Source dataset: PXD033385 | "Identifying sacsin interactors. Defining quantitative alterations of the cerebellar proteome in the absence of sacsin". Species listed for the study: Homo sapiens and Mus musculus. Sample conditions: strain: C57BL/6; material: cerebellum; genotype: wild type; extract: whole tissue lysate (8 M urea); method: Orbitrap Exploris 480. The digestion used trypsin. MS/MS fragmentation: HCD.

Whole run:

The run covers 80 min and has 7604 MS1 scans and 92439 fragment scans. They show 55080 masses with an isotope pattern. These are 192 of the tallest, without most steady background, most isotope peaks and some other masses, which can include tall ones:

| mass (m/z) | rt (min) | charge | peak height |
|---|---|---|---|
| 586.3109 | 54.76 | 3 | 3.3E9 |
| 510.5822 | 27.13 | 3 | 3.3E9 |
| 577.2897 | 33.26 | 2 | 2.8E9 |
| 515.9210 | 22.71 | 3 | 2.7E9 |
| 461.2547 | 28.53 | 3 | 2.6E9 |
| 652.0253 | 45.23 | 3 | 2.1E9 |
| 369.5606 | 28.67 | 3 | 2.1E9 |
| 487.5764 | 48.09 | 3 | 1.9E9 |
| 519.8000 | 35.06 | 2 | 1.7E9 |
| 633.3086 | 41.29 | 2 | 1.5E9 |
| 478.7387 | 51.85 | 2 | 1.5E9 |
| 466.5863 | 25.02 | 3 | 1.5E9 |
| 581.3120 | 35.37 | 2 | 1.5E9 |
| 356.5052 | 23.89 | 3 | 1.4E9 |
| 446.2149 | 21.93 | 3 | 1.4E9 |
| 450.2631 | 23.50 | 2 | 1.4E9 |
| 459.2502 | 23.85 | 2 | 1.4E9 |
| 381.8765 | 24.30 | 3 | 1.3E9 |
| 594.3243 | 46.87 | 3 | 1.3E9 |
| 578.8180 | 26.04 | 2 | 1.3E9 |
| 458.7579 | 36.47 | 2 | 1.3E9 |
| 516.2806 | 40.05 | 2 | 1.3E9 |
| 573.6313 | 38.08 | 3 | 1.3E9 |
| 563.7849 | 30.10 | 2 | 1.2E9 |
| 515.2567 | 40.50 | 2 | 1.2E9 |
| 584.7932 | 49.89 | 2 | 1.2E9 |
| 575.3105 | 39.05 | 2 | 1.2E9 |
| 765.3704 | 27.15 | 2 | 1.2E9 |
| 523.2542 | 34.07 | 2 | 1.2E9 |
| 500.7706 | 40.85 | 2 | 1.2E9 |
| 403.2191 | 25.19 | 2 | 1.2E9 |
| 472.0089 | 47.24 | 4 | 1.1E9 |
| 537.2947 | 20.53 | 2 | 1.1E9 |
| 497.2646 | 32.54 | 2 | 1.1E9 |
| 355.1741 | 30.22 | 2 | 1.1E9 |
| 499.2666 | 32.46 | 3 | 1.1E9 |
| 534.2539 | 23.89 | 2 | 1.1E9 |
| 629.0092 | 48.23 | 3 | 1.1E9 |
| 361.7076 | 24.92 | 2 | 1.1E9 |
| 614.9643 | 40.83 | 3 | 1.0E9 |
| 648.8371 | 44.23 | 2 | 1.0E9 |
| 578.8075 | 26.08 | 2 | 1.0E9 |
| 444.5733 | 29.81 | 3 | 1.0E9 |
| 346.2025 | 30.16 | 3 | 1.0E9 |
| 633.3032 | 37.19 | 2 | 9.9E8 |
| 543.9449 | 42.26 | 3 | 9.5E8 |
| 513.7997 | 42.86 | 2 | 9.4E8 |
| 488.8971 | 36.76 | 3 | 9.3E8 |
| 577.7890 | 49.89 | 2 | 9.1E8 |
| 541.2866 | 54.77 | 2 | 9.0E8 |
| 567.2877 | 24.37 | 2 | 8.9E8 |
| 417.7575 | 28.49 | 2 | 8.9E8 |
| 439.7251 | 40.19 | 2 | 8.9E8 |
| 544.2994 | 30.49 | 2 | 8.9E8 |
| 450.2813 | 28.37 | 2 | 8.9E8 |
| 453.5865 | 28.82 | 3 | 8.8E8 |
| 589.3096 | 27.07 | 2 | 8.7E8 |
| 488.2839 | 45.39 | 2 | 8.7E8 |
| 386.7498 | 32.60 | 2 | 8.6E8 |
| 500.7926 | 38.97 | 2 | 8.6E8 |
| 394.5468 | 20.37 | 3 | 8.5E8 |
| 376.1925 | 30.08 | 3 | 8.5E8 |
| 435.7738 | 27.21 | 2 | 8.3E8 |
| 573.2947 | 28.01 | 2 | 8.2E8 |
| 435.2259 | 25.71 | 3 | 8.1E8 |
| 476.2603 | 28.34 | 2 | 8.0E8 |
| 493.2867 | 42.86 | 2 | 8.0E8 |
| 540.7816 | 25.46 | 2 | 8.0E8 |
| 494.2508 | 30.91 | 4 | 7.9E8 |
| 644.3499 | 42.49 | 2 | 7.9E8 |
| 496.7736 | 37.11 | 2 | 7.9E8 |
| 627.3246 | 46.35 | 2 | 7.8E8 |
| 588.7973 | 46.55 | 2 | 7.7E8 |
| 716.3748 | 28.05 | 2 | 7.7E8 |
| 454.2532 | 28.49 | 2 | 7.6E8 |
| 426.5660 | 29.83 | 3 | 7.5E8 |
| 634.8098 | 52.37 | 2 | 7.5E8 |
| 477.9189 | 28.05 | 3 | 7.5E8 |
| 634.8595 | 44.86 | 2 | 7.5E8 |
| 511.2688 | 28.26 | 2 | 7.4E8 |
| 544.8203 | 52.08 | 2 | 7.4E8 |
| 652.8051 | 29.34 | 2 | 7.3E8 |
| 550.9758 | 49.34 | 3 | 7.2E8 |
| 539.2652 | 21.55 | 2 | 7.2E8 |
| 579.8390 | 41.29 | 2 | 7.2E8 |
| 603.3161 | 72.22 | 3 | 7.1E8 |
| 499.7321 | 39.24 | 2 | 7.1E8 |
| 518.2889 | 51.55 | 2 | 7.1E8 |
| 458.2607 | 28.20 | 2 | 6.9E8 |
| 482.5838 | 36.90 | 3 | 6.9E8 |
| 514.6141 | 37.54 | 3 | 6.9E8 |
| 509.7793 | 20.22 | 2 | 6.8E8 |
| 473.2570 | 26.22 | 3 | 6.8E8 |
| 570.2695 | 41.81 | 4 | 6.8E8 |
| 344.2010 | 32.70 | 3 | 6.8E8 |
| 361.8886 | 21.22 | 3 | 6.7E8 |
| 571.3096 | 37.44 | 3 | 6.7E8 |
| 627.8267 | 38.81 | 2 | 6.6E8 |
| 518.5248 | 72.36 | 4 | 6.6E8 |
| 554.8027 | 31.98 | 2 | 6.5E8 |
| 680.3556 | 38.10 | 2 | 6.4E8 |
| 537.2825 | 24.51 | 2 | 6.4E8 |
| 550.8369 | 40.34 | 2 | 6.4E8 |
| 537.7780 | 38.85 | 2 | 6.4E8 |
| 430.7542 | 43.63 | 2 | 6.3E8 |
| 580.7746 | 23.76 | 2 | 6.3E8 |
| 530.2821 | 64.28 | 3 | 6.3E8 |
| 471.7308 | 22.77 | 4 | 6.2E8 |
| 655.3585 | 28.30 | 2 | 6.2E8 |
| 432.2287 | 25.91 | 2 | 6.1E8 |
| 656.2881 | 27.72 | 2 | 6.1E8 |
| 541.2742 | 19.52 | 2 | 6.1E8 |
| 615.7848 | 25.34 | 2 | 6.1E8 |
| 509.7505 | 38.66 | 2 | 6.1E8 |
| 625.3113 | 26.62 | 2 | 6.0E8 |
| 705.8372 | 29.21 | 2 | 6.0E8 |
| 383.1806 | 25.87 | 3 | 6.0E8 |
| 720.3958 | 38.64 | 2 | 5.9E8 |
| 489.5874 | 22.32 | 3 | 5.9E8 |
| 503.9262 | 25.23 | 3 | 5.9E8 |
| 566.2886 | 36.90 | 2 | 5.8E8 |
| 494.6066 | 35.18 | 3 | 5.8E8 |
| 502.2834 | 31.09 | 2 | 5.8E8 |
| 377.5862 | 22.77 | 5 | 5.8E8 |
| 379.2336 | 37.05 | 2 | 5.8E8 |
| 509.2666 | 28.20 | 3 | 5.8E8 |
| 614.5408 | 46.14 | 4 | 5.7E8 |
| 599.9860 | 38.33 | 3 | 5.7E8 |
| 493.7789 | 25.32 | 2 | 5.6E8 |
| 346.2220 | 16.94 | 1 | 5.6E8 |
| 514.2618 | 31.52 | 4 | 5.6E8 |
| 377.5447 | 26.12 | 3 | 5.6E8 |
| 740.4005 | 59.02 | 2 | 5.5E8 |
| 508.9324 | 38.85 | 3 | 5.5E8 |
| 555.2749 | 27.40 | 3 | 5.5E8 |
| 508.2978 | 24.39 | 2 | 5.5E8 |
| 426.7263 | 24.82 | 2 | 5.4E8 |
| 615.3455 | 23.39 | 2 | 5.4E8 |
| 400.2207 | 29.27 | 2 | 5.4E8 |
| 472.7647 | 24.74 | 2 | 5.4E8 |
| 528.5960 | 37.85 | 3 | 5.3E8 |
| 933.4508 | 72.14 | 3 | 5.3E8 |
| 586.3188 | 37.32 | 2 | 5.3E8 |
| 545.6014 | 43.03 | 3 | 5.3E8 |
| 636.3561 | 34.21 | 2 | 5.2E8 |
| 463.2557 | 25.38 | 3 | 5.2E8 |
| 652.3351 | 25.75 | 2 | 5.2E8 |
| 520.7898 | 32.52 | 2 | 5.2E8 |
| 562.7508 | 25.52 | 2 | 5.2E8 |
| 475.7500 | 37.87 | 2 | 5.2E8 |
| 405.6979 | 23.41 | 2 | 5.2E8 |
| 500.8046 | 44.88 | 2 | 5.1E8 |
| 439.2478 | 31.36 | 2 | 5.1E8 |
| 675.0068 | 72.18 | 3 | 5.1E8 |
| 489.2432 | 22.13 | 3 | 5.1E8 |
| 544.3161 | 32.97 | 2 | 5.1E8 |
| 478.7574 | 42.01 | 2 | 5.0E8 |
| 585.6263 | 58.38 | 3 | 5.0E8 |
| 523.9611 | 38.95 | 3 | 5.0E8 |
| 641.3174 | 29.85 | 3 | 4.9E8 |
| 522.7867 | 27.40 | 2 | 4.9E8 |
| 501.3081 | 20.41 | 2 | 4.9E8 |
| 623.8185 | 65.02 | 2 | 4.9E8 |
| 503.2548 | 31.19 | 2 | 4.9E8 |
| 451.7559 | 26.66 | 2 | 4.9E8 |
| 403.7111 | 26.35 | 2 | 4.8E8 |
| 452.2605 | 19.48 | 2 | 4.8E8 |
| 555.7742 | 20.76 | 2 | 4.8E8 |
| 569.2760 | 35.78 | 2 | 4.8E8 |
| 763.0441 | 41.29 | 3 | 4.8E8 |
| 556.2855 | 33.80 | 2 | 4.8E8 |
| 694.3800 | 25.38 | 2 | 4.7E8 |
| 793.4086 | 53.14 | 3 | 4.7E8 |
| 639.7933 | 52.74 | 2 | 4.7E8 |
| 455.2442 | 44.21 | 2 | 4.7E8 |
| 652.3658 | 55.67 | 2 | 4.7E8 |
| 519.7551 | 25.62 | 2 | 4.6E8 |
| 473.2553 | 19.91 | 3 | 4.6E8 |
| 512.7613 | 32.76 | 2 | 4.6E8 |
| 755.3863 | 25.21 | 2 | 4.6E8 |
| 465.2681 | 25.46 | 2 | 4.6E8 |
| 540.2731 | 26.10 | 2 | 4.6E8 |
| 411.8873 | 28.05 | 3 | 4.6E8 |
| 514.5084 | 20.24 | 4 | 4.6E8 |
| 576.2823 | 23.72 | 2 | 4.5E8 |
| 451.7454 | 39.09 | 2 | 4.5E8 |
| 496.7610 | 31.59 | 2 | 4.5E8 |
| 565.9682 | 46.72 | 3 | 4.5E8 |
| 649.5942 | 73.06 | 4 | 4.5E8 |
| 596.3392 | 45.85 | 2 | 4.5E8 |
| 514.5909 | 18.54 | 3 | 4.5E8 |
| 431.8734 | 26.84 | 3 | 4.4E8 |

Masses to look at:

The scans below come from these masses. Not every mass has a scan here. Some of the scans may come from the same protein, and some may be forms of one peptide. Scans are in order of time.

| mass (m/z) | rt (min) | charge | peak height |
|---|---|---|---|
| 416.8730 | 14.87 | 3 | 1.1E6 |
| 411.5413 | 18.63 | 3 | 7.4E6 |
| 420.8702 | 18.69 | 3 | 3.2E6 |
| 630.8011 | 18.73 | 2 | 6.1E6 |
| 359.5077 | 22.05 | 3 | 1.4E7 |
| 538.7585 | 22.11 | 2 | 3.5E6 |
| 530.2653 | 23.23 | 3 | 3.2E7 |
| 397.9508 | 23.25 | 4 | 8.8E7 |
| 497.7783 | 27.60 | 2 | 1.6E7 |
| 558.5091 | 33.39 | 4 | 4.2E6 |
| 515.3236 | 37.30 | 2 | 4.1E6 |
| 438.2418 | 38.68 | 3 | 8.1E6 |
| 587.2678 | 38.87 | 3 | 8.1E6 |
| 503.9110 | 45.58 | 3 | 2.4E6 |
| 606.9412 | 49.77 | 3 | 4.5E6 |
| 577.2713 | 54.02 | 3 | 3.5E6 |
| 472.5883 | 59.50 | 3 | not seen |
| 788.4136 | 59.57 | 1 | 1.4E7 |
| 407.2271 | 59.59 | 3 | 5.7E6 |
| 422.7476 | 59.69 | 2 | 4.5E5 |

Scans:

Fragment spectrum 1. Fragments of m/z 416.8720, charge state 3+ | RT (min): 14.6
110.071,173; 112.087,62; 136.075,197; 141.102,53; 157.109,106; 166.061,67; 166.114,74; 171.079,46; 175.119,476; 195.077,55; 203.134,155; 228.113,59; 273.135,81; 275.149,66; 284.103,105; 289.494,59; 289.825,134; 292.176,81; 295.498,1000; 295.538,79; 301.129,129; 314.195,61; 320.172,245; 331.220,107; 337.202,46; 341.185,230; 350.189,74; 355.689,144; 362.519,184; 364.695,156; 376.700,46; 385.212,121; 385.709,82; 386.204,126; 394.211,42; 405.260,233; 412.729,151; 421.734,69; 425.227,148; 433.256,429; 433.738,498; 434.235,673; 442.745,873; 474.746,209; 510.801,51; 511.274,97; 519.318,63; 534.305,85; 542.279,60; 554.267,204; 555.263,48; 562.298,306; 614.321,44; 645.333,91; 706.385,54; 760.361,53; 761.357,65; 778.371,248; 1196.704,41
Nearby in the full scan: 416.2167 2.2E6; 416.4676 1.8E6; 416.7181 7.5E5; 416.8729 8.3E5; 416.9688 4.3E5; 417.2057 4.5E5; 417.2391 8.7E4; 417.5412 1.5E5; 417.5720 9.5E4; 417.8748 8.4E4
Peak annotations: y1 +R 175.12; y2 +R 331.22; y2²⁺ 166.11; y5 +M(ox)YH 778.37; y7²⁺ +LG 474.75; y8³⁺ +H 362.52; b2 +YH 301.13; y1-H2O 157.11; y2-NH3 314.20; y4-NH3 614.32; y5-NH3 761.36; y7-CH4SO²⁺ 442.75; a2 273.14; imm H 110.07; imm R-NH3 112.09; imm Y 136.08
Peptide: YHLGM(ox)YHRR (0.90)
From: 2-oxoglutarate dehydrogenase complex component E1 (Ogdh, Q60597)

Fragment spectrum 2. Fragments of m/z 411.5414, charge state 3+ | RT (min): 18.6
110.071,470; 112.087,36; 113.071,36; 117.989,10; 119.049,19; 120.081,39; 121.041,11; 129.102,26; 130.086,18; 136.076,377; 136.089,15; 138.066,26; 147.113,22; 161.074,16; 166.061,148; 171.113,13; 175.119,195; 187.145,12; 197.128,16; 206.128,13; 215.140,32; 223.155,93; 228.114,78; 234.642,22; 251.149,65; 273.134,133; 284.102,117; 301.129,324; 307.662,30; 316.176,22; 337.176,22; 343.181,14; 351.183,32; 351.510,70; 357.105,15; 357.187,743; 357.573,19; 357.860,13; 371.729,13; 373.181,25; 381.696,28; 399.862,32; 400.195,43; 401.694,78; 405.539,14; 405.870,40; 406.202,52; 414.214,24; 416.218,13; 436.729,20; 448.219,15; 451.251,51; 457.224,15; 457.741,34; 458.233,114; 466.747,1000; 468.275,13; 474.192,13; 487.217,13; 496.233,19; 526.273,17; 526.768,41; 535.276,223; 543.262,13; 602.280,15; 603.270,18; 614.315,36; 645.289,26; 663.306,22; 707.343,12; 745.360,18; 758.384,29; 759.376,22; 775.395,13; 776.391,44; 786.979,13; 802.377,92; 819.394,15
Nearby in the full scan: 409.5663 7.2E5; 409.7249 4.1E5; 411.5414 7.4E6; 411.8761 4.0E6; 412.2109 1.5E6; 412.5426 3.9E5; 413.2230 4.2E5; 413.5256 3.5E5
Against scan 1, the neutral mass is about 15.99 Da lighter. Shared peaks include that scan's b2 and y1. Shifted by that mass, divided by the ion's charge: that scan's y7²⁺ to 466.75, y8³⁺ to 357.19.
Peak annotations: y1 +R 175.12; y3 +HR 468.28; y3²⁺ 234.64; y4²⁺ +Y 316.18; y5²⁺ +M 381.70; y6 +G 819.39; y7²⁺ +L 466.75; y8²⁺ +H 535.28; y8³⁺ 357.19; b2 +YH 301.13; b3 +L 414.21; b5 +GM 602.28; y3-NH3 451.25; y4-NH3 614.32; y4-NH3²⁺ 307.66; y5-NH3 745.36; y5-NH3²⁺ 373.18; y6-NH3 802.38; y6-NH3²⁺ 401.69; y7-NH3²⁺ 458.23; y8-NH3²⁺ 526.77; a2 273.13; precursor-H2O³⁺ 405.54; precursor-NH3³⁺ 405.87; LG internal 171.11; HL-CO internal 223.16; HL internal 251.15; imm H 110.07; imm R-NH3 112.09; imm Y 136.08; precursor-NH3³⁺+i 406.20
Peptide: YHLGMYHRR (0.99)
From: 2-oxoglutarate dehydrogenase complex component E1 (Ogdh, Q60597)

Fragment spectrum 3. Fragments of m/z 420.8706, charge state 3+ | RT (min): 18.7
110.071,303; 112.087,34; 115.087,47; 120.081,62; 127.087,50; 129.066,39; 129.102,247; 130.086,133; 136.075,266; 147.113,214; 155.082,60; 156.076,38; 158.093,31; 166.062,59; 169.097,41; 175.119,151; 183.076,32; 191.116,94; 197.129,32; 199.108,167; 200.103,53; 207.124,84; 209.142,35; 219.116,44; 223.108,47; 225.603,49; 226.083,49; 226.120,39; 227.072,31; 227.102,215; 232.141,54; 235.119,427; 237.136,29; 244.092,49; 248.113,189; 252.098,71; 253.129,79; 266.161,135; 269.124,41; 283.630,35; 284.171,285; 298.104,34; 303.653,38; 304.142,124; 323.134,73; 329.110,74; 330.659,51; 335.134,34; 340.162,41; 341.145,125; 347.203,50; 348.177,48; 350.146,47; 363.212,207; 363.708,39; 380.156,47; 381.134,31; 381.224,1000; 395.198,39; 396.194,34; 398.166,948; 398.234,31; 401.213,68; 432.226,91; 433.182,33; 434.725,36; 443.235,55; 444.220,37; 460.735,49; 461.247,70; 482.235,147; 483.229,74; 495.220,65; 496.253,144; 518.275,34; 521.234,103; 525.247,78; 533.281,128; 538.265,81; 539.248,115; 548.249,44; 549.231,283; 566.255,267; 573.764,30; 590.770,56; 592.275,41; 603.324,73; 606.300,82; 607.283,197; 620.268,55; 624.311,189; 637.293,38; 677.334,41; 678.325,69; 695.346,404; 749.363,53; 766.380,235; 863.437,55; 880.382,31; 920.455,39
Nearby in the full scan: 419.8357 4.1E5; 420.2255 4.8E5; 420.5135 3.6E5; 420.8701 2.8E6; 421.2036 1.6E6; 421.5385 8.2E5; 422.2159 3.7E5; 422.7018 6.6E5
Peak annotations: y1 +K 147.11; y2 +H 284.17; y3 +P 381.22; y3²⁺ 191.12; y4 +D 496.25; y5 +Q 624.31; y6 +A 695.35; y6²⁺ 348.18; y7 +A 766.38; y8 +P 863.44; y8²⁺ 432.23; y9 +G 920.46; y9²⁺ 460.74; b2 +PE 227.10; b3 +N 341.15; b4 +G 398.17; b5 +P 495.22; b6 +A 566.26; b7 +A 637.29; b9 +QD 880.38; y1-H2O 129.10; y1-NH3 130.09; y2-H2O 266.16; y3-H2O 363.21; y5-H2O 606.30; y5-NH3 607.28; y5-H2O²⁺ 303.65; y5-NH3²⁺ 304.14; y6-H2O 677.33; y6-NH3 678.33; y7-NH3 749.36; y11-NH3²⁺ 573.76; b3-H2O 323.13; b4-H2O 380.16; b6-H2O 548.25; b6-NH3 549.23; b7-NH3 620.27; a2 199.11; a6 538.27; GP-CO internal 127.09; GP internal 155.08; PA internal 169.10; AQ internal 200.10; PH-CO internal 207.12; EN-H2O internal 226.08; GPA internal 226.12; PH internal 235.12; EN internal 244.09; NGP internal 269.12; NGPA internal 340.16; DPH internal 350.15; imm H 110.07
Peptide: PENGPAAQDPHK (0.99)
From: 2-oxoglutarate dehydrogenase complex component E1 (Ogdh, Q60597)

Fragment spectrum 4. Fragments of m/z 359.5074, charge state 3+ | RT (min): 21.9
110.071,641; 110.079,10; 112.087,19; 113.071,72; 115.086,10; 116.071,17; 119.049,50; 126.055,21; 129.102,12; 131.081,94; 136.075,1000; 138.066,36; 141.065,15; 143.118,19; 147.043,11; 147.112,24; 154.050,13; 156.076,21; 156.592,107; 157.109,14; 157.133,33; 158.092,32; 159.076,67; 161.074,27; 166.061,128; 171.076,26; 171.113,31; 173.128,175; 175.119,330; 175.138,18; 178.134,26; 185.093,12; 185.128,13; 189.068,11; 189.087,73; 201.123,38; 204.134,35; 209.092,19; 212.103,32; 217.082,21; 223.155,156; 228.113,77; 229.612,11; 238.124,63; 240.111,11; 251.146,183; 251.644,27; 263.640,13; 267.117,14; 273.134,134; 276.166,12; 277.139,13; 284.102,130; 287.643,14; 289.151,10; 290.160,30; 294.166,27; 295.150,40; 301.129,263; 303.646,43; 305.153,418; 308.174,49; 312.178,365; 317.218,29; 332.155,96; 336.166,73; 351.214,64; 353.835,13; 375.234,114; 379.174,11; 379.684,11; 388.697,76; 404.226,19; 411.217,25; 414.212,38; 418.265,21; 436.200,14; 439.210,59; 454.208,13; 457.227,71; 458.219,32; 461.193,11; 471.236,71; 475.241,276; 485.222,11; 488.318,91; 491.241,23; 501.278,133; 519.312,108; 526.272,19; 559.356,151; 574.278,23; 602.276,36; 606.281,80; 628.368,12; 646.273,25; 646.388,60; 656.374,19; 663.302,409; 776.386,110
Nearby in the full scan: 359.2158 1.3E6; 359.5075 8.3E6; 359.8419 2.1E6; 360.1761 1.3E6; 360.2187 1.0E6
Compared with scan 2, this peptide measures about 156.10 Da lighter. Shared peaks include scan 2's b2, b3, b5 and y1. Moved by the same mass, divided by the ion's charge: that scan's y3 to 312.18 (y2 here), y3²⁺ to 156.59 (y2²⁺ here), y4²⁺ to 238.12 (y3²⁺ here), y5²⁺ to 303.65 (y4²⁺ here), y6 to 663.30 (y5 here).
Peak annotations: y1 +R 175.12; y2 +H 312.18; y2²⁺ 156.59; y3 +Y 475.24; y3²⁺ 238.12; y4 +M 606.28; y4²⁺ 303.65; y5 +G 663.30; y5²⁺ 332.16; y6 +L 776.39; y6²⁺ 388.70; y7²⁺ +H 457.23; y7³⁺ 305.15; b2 +YH 301.13; b3 +L 414.21; b4 +G 471.24; b5 +M 602.28; y1-H2O 157.11; y1-NH3 158.09; y2-H2O 294.17; y2-NH3 295.15; y3-NH3²⁺ 229.61; y5-NH3 646.27; a2 273.13; a5 574.28; precursor-NH3³⁺ 353.84; LG-CO internal 143.12; GM-CO internal 161.07; LG internal 171.11; GM internal 189.07; HLGM internal 439.21; imm H 110.07; imm R-NH3 112.09; imm Y 136.08
Peptide: YHLGMYHR (0.99)
From: 2-oxoglutarate dehydrogenase complex component E1 (Ogdh, Q60597)

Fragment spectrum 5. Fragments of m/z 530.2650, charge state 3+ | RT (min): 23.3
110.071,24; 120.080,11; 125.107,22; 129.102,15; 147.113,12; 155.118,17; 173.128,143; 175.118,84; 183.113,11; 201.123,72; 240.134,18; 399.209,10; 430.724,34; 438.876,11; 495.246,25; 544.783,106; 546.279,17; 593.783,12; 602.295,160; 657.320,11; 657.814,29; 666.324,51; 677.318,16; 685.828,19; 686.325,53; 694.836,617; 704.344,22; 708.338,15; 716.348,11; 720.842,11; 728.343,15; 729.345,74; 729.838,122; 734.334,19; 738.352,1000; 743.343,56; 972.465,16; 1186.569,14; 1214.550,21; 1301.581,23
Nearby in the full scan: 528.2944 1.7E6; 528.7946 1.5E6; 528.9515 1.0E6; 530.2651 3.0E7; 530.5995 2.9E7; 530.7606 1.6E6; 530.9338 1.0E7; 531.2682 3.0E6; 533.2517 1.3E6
Peak annotations: y1 +R 175.12; y3 +SH 399.21; y4 +F 546.28; y6 +GT 704.34; y7²⁺ +R 430.72; y8²⁺ +E 495.25; y9²⁺ +V 544.78; y10²⁺ +D 602.30; y11²⁺ +Q 666.32; y12²⁺ +G 694.84; y13²⁺ +S 738.35; b2 +LS 201.12; b7 729.35; y8-NH3 972.47; y10-NH3²⁺ 593.78; y11-H2O²⁺ 657.32; y11-NH3²⁺ 657.81; y12-H2O²⁺ 685.83; y13-NH3²⁺ 729.84; b2-H2O 183.11; b3-H2O 240.13; a2 173.13; imm H 110.07; imm F 120.08
Peptide: LSGQDVERGTFSHR (0.99)
From: 2-oxoglutarate dehydrogenase complex component E1 (Ogdh, Q60597) (or a close relative)

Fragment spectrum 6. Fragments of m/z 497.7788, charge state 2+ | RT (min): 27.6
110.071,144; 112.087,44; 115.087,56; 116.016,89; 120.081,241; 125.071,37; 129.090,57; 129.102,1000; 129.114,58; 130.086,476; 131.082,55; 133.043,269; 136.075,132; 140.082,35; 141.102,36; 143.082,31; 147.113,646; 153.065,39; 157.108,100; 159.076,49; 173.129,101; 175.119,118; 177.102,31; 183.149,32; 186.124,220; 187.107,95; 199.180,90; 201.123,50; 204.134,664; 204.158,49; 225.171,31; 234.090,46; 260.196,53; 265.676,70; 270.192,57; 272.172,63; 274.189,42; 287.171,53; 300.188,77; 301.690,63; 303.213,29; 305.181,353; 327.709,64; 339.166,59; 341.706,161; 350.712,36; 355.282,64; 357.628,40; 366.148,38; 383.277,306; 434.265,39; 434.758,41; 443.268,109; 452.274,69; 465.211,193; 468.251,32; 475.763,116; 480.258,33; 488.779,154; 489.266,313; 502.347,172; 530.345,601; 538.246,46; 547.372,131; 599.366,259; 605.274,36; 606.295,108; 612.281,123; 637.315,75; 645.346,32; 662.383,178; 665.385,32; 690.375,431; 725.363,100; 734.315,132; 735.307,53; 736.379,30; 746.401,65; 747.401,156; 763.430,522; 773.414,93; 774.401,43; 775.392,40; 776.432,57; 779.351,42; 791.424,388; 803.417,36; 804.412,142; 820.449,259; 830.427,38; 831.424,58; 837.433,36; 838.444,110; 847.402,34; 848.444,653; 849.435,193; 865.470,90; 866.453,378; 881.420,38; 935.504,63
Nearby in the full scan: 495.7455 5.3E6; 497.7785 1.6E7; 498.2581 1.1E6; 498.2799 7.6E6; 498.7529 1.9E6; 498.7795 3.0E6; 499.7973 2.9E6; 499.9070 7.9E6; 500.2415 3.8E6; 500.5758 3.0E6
Peak annotations: y1 +K 147.11; y2 +G 204.13; y3 +T 305.18; y4 +C(cam) 465.21; y5 +F 612.28; y6 +L 725.36; y7 +L 838.44; b2 +RL 270.19; b3 +L 383.28; b4 +F 530.35; b4²⁺ 265.68; b5 +C(cam) 690.38; b6 +T 791.42; b7 +G 848.44; y1-H2O 129.10; y1-NH3 130.09; y2-H2O 186.12; y2-NH3 187.11; y3-H2O 287.17; b6-H2O 773.41; b6-NH3 774.40; b7-H2O 830.43; b7-NH3 831.42; a1 129.11; a3 355.28; a4 502.35; a5 662.38; a6 763.43; a7 820.45; precursor-NH3²⁺ 489.27; TG-CO internal 131.08; TG internal 159.08; imm R-NH3 112.09; imm F 120.08; imm C(cam) 133.04
Peptide: RLLFC(cam)TGK (0.50) or RLIFC(cam)TGK (0.50)
From: 2-oxoglutarate dehydrogenase complex component E1 (Ogdh, Q60597) (or a close relative)

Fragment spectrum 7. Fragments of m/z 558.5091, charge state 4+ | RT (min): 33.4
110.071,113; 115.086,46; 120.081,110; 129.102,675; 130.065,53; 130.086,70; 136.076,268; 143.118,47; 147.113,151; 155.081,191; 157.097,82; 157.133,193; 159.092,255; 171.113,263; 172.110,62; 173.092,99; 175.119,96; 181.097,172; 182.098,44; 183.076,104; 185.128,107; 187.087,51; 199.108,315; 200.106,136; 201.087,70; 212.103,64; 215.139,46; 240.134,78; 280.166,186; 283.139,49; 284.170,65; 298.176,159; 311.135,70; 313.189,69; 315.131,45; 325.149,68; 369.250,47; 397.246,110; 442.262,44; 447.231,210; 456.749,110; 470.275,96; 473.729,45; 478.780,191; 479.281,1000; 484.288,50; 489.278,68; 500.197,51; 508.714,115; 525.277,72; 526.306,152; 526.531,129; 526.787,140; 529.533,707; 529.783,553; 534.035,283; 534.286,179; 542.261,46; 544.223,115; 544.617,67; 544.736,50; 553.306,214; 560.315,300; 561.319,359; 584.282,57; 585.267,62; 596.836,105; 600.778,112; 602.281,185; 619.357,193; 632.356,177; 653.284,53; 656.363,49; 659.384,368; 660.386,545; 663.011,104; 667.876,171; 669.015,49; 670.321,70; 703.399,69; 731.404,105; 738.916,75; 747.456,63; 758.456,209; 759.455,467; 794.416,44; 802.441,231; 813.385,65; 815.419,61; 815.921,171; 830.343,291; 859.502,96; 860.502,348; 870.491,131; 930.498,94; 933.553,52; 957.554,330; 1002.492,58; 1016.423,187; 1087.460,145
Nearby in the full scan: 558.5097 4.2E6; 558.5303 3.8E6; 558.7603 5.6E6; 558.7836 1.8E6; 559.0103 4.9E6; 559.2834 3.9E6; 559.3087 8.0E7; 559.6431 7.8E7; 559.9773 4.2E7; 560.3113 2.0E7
Peak annotations: y1 +K 147.11; y2 +H 284.17; y4 +EE 542.26; y5 +Q 670.32; y6 +C(cam) 830.34; y7 +W 1016.42; y7²⁺ 508.71; y8 +A 1087.46; y9²⁺ +L 600.78; b2 +EA 201.09; y1-H2O 129.10; y1-NH3 130.09; y5-NH3 653.28; y7-NH3²⁺ 500.20; b2-H2O 183.08; b3-H2O 311.14; b7-H2O 813.39; a2 173.09; imm H 110.07; imm Y 136.08; imm W 159.09
Peptide: EAQKYPNAELAWC(cam)QEEHK (0.99)
From: 2-oxoglutarate dehydrogenase complex component E1 (Ogdh, Q60597)

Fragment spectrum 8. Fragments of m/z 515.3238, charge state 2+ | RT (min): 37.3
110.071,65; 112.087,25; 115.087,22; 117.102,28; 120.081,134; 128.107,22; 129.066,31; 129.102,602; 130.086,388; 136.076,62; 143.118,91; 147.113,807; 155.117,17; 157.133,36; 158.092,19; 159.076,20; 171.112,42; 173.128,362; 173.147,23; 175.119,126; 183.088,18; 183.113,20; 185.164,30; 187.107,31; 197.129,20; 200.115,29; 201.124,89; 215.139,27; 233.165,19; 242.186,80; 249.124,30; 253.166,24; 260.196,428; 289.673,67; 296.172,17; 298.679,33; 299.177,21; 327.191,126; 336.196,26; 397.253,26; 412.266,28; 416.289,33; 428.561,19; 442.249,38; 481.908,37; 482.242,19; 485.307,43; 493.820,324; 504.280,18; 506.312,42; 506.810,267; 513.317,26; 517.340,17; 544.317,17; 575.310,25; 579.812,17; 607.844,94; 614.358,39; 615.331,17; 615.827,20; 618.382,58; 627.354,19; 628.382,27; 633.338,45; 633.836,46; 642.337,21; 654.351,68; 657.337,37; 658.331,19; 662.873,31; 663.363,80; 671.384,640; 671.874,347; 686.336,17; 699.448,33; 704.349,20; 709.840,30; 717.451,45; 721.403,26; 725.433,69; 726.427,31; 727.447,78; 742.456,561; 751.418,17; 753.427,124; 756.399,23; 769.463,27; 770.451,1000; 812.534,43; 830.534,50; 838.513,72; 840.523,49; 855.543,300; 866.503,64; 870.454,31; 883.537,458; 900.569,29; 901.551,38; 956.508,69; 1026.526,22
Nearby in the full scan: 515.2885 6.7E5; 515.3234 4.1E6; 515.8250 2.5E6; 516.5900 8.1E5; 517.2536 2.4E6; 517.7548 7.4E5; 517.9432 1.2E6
Peak annotations: y1 +K 147.11; y2 +L 260.20; y4 +GV 416.29; y5 +T 517.34; y6 +T 618.38; y7 +V 717.45; y8 +L 830.53; b1 +(carb)-R 200.12; b3 +LV 412.27; b4 +T 513.32; b5 +T 614.36; b6 +G 671.38; b6²⁺ 336.20; b7 +V 770.45; b8 +L 883.54; y1-H2O 129.10; y1-NH3 130.09; y2-H2O 242.19; y7-H2O 699.45; y8-H2O 812.53; b2-NH3 296.17; b5-H2O²⁺ 298.68; b6-NH3 654.35; b6-H2O²⁺ 327.19; b7-NH3 753.43; b8-NH3 866.50; a7 742.46; a8 855.54; precursor-NH3²⁺ 506.81; TG internal 159.08; VT-CO internal 173.13; VT-H2O internal 183.11; VT internal 201.12; imm R-NH3 112.09
Peptide: (carb)-RLVTTGVLK (0.85)
From: Histone H1.0 (H1-0, P10922)

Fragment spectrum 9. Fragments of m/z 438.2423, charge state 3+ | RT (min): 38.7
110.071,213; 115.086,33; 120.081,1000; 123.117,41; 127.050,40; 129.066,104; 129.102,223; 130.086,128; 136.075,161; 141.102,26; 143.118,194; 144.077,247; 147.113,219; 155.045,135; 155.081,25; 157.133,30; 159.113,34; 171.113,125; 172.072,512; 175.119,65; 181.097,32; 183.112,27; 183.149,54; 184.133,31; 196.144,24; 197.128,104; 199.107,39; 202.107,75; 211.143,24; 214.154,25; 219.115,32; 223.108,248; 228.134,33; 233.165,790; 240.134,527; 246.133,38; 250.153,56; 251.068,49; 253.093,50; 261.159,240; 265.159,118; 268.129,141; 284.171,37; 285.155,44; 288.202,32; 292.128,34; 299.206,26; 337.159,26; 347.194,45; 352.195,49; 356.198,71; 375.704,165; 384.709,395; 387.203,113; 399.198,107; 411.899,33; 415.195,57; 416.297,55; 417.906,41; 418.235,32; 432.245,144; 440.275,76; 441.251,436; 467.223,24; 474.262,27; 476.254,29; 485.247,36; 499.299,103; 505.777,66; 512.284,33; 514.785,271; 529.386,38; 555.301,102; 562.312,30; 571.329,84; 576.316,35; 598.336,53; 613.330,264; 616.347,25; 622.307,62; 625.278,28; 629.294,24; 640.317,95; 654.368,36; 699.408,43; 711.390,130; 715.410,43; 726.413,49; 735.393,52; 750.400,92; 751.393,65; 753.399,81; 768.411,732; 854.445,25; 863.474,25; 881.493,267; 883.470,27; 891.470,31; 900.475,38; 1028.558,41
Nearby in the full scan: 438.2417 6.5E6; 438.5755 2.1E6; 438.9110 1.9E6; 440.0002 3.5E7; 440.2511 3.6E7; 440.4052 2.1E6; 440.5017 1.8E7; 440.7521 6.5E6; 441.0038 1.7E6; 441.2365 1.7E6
Peak annotations: y1 +K 147.11; y2 +H 284.17; y3 +R 440.28; y4 +D 555.30; y5 +V 654.37; y6 +G 711.39; y6²⁺ 356.20; y7 +G 768.41; y7²⁺ 384.71; y8 +L 881.49; y8²⁺ 441.25; y9 +F 1028.56; y9²⁺ 514.79; y10²⁺ +L 571.33; b1 +(carb)-Q 172.07; b2 +L 285.16; y1-H2O 129.10; y1-NH3 130.09; y6-H2O²⁺ 347.19; y7-H2O 750.40; y7-H2O²⁺ 375.70; y9-H2O²⁺ 505.78; b2-NH3 268.13; b3-NH3 415.20; a1 144.08; LG-CO internal 143.12; LG internal 171.11; LGG internal 228.13; LF-CO internal 233.17; LF internal 261.16; imm H 110.07; imm F 120.08
Peptide: (carb)-QLFLGGVDRHK (0.45) or (carb)-QIFLGGVDRHK (0.45)
From: ADP/ATP translocase 1 (Slc25a4, P48962)

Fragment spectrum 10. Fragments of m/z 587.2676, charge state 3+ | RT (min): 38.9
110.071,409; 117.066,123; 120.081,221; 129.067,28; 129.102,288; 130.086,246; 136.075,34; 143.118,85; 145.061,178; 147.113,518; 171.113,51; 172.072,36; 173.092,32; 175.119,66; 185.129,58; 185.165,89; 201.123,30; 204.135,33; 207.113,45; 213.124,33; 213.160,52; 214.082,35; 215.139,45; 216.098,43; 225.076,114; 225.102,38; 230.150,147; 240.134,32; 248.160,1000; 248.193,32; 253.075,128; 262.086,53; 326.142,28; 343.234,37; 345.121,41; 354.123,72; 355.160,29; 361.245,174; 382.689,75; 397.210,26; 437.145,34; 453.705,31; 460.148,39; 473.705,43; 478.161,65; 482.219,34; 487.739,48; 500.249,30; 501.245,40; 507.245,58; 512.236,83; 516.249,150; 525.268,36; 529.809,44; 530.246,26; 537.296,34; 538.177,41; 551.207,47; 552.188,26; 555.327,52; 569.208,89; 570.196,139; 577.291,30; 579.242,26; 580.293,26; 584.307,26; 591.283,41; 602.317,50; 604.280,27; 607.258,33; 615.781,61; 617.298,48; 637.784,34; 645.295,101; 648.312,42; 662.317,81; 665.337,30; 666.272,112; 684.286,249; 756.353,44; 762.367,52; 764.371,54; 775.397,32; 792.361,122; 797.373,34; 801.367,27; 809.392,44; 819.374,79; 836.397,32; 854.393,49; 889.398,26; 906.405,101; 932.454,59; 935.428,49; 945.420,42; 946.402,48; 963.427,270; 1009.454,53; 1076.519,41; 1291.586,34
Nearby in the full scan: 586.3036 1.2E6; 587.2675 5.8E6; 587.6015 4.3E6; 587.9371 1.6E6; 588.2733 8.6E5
Peak annotations: y1 +K 147.11; y2 +T 248.16; y3 +L 361.25; y4 +C(triox) 512.24; y6 +GD 684.29; y7 +L 797.37; y8 +G 854.39; b2 +GS 145.06; b5 +SQR 516.25; b6 +E 645.30; b7 +F 792.36; b8 +N 906.41; b8²⁺ 453.71; b9 +G 963.43; b9²⁺ 482.22; b10 +L 1076.52; y1-H2O 129.10; y1-NH3 130.09; y2-H2O 230.15; y3-H2O 343.23; y6-H2O 666.27; b3-H2O 214.08; b9-H2O 945.42; b9-NH3 946.40; b9-NH3²⁺ 473.71; b10-NH3²⁺ 530.25; b12-H2O²⁺ 615.78; a2 117.07; a6 617.30; a7 764.37; a9 935.43; GL-CO internal 143.12; GL internal 171.11; NG internal 172.07; LT internal 215.14; SQ internal 216.10; SQRE internal 501.25; imm F 120.08
Peptide: GSSQREFNGLGDC(triox)LTK (0.90)
From: ADP/ATP translocase 1 (Slc25a4, P48962)

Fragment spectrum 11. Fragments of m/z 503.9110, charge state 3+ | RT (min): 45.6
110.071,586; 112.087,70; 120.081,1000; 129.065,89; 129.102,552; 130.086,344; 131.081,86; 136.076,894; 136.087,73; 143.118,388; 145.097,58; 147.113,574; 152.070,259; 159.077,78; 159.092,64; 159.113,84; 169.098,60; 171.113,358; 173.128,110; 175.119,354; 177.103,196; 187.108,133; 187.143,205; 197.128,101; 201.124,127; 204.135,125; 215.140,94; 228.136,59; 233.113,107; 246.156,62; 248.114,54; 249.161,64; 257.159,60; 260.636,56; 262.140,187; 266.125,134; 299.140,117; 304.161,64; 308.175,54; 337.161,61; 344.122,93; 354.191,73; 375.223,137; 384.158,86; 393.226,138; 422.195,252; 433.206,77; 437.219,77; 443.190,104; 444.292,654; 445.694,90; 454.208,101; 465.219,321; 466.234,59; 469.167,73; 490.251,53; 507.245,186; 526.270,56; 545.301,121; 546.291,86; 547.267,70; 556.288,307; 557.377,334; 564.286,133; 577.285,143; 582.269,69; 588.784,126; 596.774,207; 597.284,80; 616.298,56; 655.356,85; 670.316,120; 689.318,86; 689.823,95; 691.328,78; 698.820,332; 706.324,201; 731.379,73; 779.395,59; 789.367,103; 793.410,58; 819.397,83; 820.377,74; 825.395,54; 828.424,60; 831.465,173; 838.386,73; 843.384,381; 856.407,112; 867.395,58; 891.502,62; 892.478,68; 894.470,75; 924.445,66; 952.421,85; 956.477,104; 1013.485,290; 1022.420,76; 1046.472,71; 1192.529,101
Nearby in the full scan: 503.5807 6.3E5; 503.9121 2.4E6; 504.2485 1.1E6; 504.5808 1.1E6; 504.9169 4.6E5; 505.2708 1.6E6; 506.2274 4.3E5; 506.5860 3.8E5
Peak annotations: none
Peptide: no confident match

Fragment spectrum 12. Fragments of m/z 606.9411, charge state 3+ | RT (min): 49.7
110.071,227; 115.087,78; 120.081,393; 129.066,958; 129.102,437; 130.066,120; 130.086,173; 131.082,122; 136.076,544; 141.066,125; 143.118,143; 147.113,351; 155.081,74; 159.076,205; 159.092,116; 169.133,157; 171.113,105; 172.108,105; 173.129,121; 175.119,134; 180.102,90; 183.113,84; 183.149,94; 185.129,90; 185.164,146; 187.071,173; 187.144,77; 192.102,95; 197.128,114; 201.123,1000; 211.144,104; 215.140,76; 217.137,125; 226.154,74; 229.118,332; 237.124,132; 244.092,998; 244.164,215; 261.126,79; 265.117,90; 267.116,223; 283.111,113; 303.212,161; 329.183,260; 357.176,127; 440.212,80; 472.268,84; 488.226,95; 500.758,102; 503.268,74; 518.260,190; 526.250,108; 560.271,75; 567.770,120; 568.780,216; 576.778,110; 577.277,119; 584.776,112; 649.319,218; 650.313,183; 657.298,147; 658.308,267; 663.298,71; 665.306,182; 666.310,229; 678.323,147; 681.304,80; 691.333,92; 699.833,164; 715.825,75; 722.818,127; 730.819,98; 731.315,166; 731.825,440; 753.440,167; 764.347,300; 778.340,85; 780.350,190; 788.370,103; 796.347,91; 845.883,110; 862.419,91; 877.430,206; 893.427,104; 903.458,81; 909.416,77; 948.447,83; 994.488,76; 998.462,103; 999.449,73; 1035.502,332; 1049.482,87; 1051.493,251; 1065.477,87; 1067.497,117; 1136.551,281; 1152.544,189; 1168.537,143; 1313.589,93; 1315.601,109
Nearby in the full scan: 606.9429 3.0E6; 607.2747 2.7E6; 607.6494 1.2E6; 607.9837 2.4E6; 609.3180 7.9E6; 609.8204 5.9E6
Peak annotations: y1 +K 147.11; y2 +R 303.21; y4 +C(cam)W 649.32; y5 +D 764.35; y6 +L 877.43; y8 +GT 1035.50; y8²⁺ 518.26; y9 +T 1136.55; y9²⁺ 568.78; y10²⁺ +Y 650.31; y11²⁺ +M(diox) 731.83; y12²⁺ +I 788.37; y13²⁺ +D 845.88; b2 +GA 129.07; b3 +D 244.09; b4 +I 357.18; y1-H2O 129.10; y1-NH3 130.09; y3-NH3 472.27; y9-NH3²⁺ 560.27; y11-H2O²⁺ 722.82; a4 329.18; imm Y 136.08; imm W 159.09
Peptide: GADIM(diox)YTGTLDC(cam)WRK (0.70)
From: ADP/ATP translocase 1 (Slc25a4, P48962), if the peptide is right

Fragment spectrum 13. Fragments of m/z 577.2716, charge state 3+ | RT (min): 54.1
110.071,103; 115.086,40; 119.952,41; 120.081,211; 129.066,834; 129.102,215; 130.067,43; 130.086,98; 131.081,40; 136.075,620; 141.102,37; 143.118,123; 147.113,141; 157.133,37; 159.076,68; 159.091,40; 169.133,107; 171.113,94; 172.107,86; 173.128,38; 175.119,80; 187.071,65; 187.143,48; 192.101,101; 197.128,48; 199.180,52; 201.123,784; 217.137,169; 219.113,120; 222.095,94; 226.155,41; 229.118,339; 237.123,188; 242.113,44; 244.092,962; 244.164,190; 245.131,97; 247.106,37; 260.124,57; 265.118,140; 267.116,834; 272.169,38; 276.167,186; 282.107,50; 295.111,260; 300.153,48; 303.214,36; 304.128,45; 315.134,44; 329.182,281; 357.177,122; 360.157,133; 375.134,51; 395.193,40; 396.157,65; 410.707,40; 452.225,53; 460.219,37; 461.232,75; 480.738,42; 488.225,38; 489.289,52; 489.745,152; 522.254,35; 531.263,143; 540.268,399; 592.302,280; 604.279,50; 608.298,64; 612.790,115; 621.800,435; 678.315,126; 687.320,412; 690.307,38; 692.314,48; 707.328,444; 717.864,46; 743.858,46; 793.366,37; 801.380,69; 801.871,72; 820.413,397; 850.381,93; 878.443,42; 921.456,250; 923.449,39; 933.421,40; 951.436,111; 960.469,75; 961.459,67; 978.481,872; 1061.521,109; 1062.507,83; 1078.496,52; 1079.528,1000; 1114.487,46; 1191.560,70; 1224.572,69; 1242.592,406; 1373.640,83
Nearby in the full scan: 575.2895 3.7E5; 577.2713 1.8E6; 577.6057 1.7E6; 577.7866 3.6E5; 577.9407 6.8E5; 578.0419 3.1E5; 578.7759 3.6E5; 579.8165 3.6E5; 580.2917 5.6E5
Peak annotations: y1 +K 147.11; y2 +R 303.21; y3 +W 489.29; y4 +C 592.30; y5 +D 707.33; y6 +L 820.41; y6²⁺ 410.71; y7 +T 921.46; y7²⁺ 461.23; y8 +G 978.48; y8²⁺ 489.75; y9 +T 1079.53; y9²⁺ 540.27; y10 +Y 1242.59; y10²⁺ 621.80; y11 +M 1373.64; y11²⁺ 687.32; y12²⁺ +I 743.86; y13²⁺ +D 801.38; b2 +GA 129.07; b3 +D 244.09; b4 +I 357.18; y1-H2O 129.10; y1-NH3 130.09; y5-NH3 690.31; y7-H2O²⁺ 452.23; y8-H2O 960.47; y8-NH3 961.46; y8-H2O²⁺ 480.74; y9-H2O 1061.52; y9-NH3 1062.51; y9-H2O²⁺ 531.26; y10-H2O 1224.57; y10-H2O²⁺ 612.79; y11-H2O²⁺ 678.32; a4 329.18; TG-CO internal 131.08; TG internal 159.08; AD internal 187.07; DI-CO internal 201.12; IM-CO internal 217.14; DI internal 229.12; YT-CO internal 237.12; TGT-H2O internal 242.11; IM internal 245.13; YT-H2O internal 247.11; TGT internal 260.12; YT internal 265.12; MY-CO internal 267.12; MY internal 295.11; ADI internal 300.15; DIM internal 360.16; MYT internal 396.16; imm Y 136.08; imm W 159.09
Peptide: GADIMYTGTLDCWRK (0.99)
From: ADP/ATP translocase 1 (Slc25a4, P48962)

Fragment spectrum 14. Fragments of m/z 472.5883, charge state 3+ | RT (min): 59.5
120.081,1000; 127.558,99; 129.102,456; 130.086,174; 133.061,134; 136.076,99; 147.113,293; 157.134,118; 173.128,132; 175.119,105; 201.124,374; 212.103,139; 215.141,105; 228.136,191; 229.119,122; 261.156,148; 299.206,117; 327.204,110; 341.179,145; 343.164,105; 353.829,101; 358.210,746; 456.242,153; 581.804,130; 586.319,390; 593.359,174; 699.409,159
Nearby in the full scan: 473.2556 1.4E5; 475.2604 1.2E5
Peak annotations: y1 +K 147.11; y2 +N 261.16; y3 +P 358.21; y5 +DL 586.32; y6 +I 699.41; b3 +LGG 228.14; b4 +V 327.20; b5 +E 456.24; y1-H2O 129.10; y1-NH3 130.09; y3-NH3 341.18; VE-CO internal 201.12; PN internal 212.10; VE internal 229.12; NID internal 343.16; imm F 120.08
Peptide: LGGVEFNIDLPNK (0.99)
From: Copper transport protein ATOX1 (Atox1, O08997)

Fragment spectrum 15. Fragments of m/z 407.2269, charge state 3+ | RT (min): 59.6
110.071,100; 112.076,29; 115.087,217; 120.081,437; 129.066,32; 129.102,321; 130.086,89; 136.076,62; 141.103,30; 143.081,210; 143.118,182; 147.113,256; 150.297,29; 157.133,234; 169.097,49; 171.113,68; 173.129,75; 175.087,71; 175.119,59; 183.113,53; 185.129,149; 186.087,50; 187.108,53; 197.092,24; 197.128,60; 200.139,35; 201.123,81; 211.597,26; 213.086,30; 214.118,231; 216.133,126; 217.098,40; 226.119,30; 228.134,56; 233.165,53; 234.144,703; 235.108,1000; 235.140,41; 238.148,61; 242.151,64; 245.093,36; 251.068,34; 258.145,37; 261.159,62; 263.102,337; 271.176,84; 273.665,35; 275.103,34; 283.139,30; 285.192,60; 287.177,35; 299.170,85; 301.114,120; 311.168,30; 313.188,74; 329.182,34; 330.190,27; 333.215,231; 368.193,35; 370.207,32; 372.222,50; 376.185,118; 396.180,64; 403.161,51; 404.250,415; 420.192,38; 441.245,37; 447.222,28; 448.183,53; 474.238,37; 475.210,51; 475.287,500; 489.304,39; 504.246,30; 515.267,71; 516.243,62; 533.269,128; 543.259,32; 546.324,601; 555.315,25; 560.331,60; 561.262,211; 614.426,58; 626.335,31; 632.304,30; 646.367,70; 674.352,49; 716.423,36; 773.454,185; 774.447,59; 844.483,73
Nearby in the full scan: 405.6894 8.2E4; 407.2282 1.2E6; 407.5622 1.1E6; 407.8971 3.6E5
Peak annotations: y1 +K 147.11; y2 +S 234.14; y3 +V 333.22; y4 +A 404.25; y5 +A 475.29; y5²⁺ 238.15; y6 +A 546.32; y6²⁺ 273.67; y8 +GI 716.42; y9 +G 773.45; y10 +A 844.48; b2 +DF 263.10; b3 +L 376.19; b4 +A 447.22; b5 +G 504.25; b6 +G 561.26; b7 +I 674.35; y1-H2O 129.10; y1-NH3 130.09; y2-H2O 216.13; b2-H2O 245.09; b6-H2O 543.26; a2 235.11; a6 533.27; AA-CO internal 115.09; AG internal 129.07; AA internal 143.08; GI-CO internal 143.12; LA-CO internal 157.13; VS-H2O internal 169.10; GI internal 171.11; LA internal 185.13; AGG internal 186.09; VS internal 187.11; AAA internal 214.12; GGI internal 228.13; FL-CO internal 233.17; LAG internal 242.15; AVS internal 258.15; FL internal 261.16; LAGG internal 299.17; GIAA internal 313.19; AAVS internal 329.18; imm F 120.08
Peptide: DFLAGGIAAAVSK (0.99)
From: ADP/ATP translocase 1 (Slc25a4, P48962)

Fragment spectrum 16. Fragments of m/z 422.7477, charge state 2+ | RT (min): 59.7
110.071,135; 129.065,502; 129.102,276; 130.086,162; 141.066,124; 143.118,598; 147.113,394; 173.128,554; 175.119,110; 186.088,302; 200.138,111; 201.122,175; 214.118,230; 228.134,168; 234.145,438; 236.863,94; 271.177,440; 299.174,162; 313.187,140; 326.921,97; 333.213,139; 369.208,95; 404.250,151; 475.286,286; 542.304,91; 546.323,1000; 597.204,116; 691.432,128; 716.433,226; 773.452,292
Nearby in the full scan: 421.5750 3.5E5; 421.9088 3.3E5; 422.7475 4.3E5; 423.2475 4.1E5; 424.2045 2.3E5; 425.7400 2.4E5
Compared with scan 15, this peptide measures about 375.18 Da lighter. Recurring here: that scan's y1, y2, y3, y4, y5, y6, y8 and y9. Moved by the same mass: scan 15's b5 to 129.07 (b2 here), b6 to 186.09 (b3 here), b7 to 299.17 (b4 here).
Peak annotations: y1 +K 147.11; y2 +S 234.15; y3 +V 333.21; y4 +A 404.25; y5 +A 475.29; y6 +A 546.32; y8 +GI 716.43; y9 +G 773.45; b2 +AG 129.07; b3 +G 186.09; b4 +I 299.17; y1-H2O 129.10; y1-NH3 130.09; a4 271.18; AAA internal 214.12; GGI internal 228.13; GIAA internal 313.19
Peptide: AGGIAAAVSK (0.99)
From: ADP/ATP translocase 1 (Slc25a4, P48962)

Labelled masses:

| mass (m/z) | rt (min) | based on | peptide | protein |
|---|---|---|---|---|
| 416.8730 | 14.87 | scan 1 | YHLGM(ox)YHRR | Ogdh |
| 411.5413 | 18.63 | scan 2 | YHLGMYHRR | Ogdh |
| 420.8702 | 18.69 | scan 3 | PENGPAAQDPHK | Ogdh |
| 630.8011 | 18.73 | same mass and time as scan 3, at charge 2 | PENGPAAQDPHK | Ogdh |
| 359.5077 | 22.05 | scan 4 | YHLGMYHR | Ogdh |
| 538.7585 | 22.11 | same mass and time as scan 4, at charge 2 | YHLGMYHR | Ogdh |
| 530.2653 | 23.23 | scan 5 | LSGQDVERGTFSHR | Ogdh (or a close relative) |
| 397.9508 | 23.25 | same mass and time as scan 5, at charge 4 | LSGQDVERGTFSHR | Ogdh (or a close relative) |
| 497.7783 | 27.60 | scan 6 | RLLFC(cam)TGK (I or L uncertain) | Ogdh (or a close relative) |
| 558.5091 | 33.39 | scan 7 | EAQKYPNAELAWC(cam)QEEHK | Ogdh |
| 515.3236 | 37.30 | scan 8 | (carb)-RLVTTGVLK | H1-0 |
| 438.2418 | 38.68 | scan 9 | (carb)-QLFLGGVDRHK (I or L uncertain) | Slc25a4 |
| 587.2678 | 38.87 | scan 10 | GSSQREFNGLGDC(triox)LTK | Slc25a4 |
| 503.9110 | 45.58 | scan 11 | unassigned | - |
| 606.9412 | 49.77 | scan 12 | GADIM(diox)YTGTLDC(cam)WRK (uncertain) | Slc25a4, if the peptide is right |
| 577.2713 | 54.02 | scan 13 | GADIMYTGTLDCWRK | Slc25a4 |
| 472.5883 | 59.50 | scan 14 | LGGVEFNIDLPNK | Atox1 |
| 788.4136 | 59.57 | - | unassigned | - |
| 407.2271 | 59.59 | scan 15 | DFLAGGIAAAVSK | Slc25a4 |
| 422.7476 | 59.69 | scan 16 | AGGIAAAVSK | Slc25a4 |

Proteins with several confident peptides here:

- Scans 1, 2, 3, 4, 5, 6 and 7: 6 peptides of 2-oxoglutarate dehydrogenase complex component E1 (Ogdh, Q60597). These scans cover residues 349-357, 673-686, 886-897, 900-907 and 944-961 of its 1023 residues. 2 of the peptides could also come from a close relative.
- Scans 9, 10, 13, 15 and 16: 5 peptides of ADP/ATP translocase 1 (Slc25a4, P48962). These scans cover residues 11-23, 97-107, 148-163 and 246-260 of its 298 residues. Scan 12 may belong here too.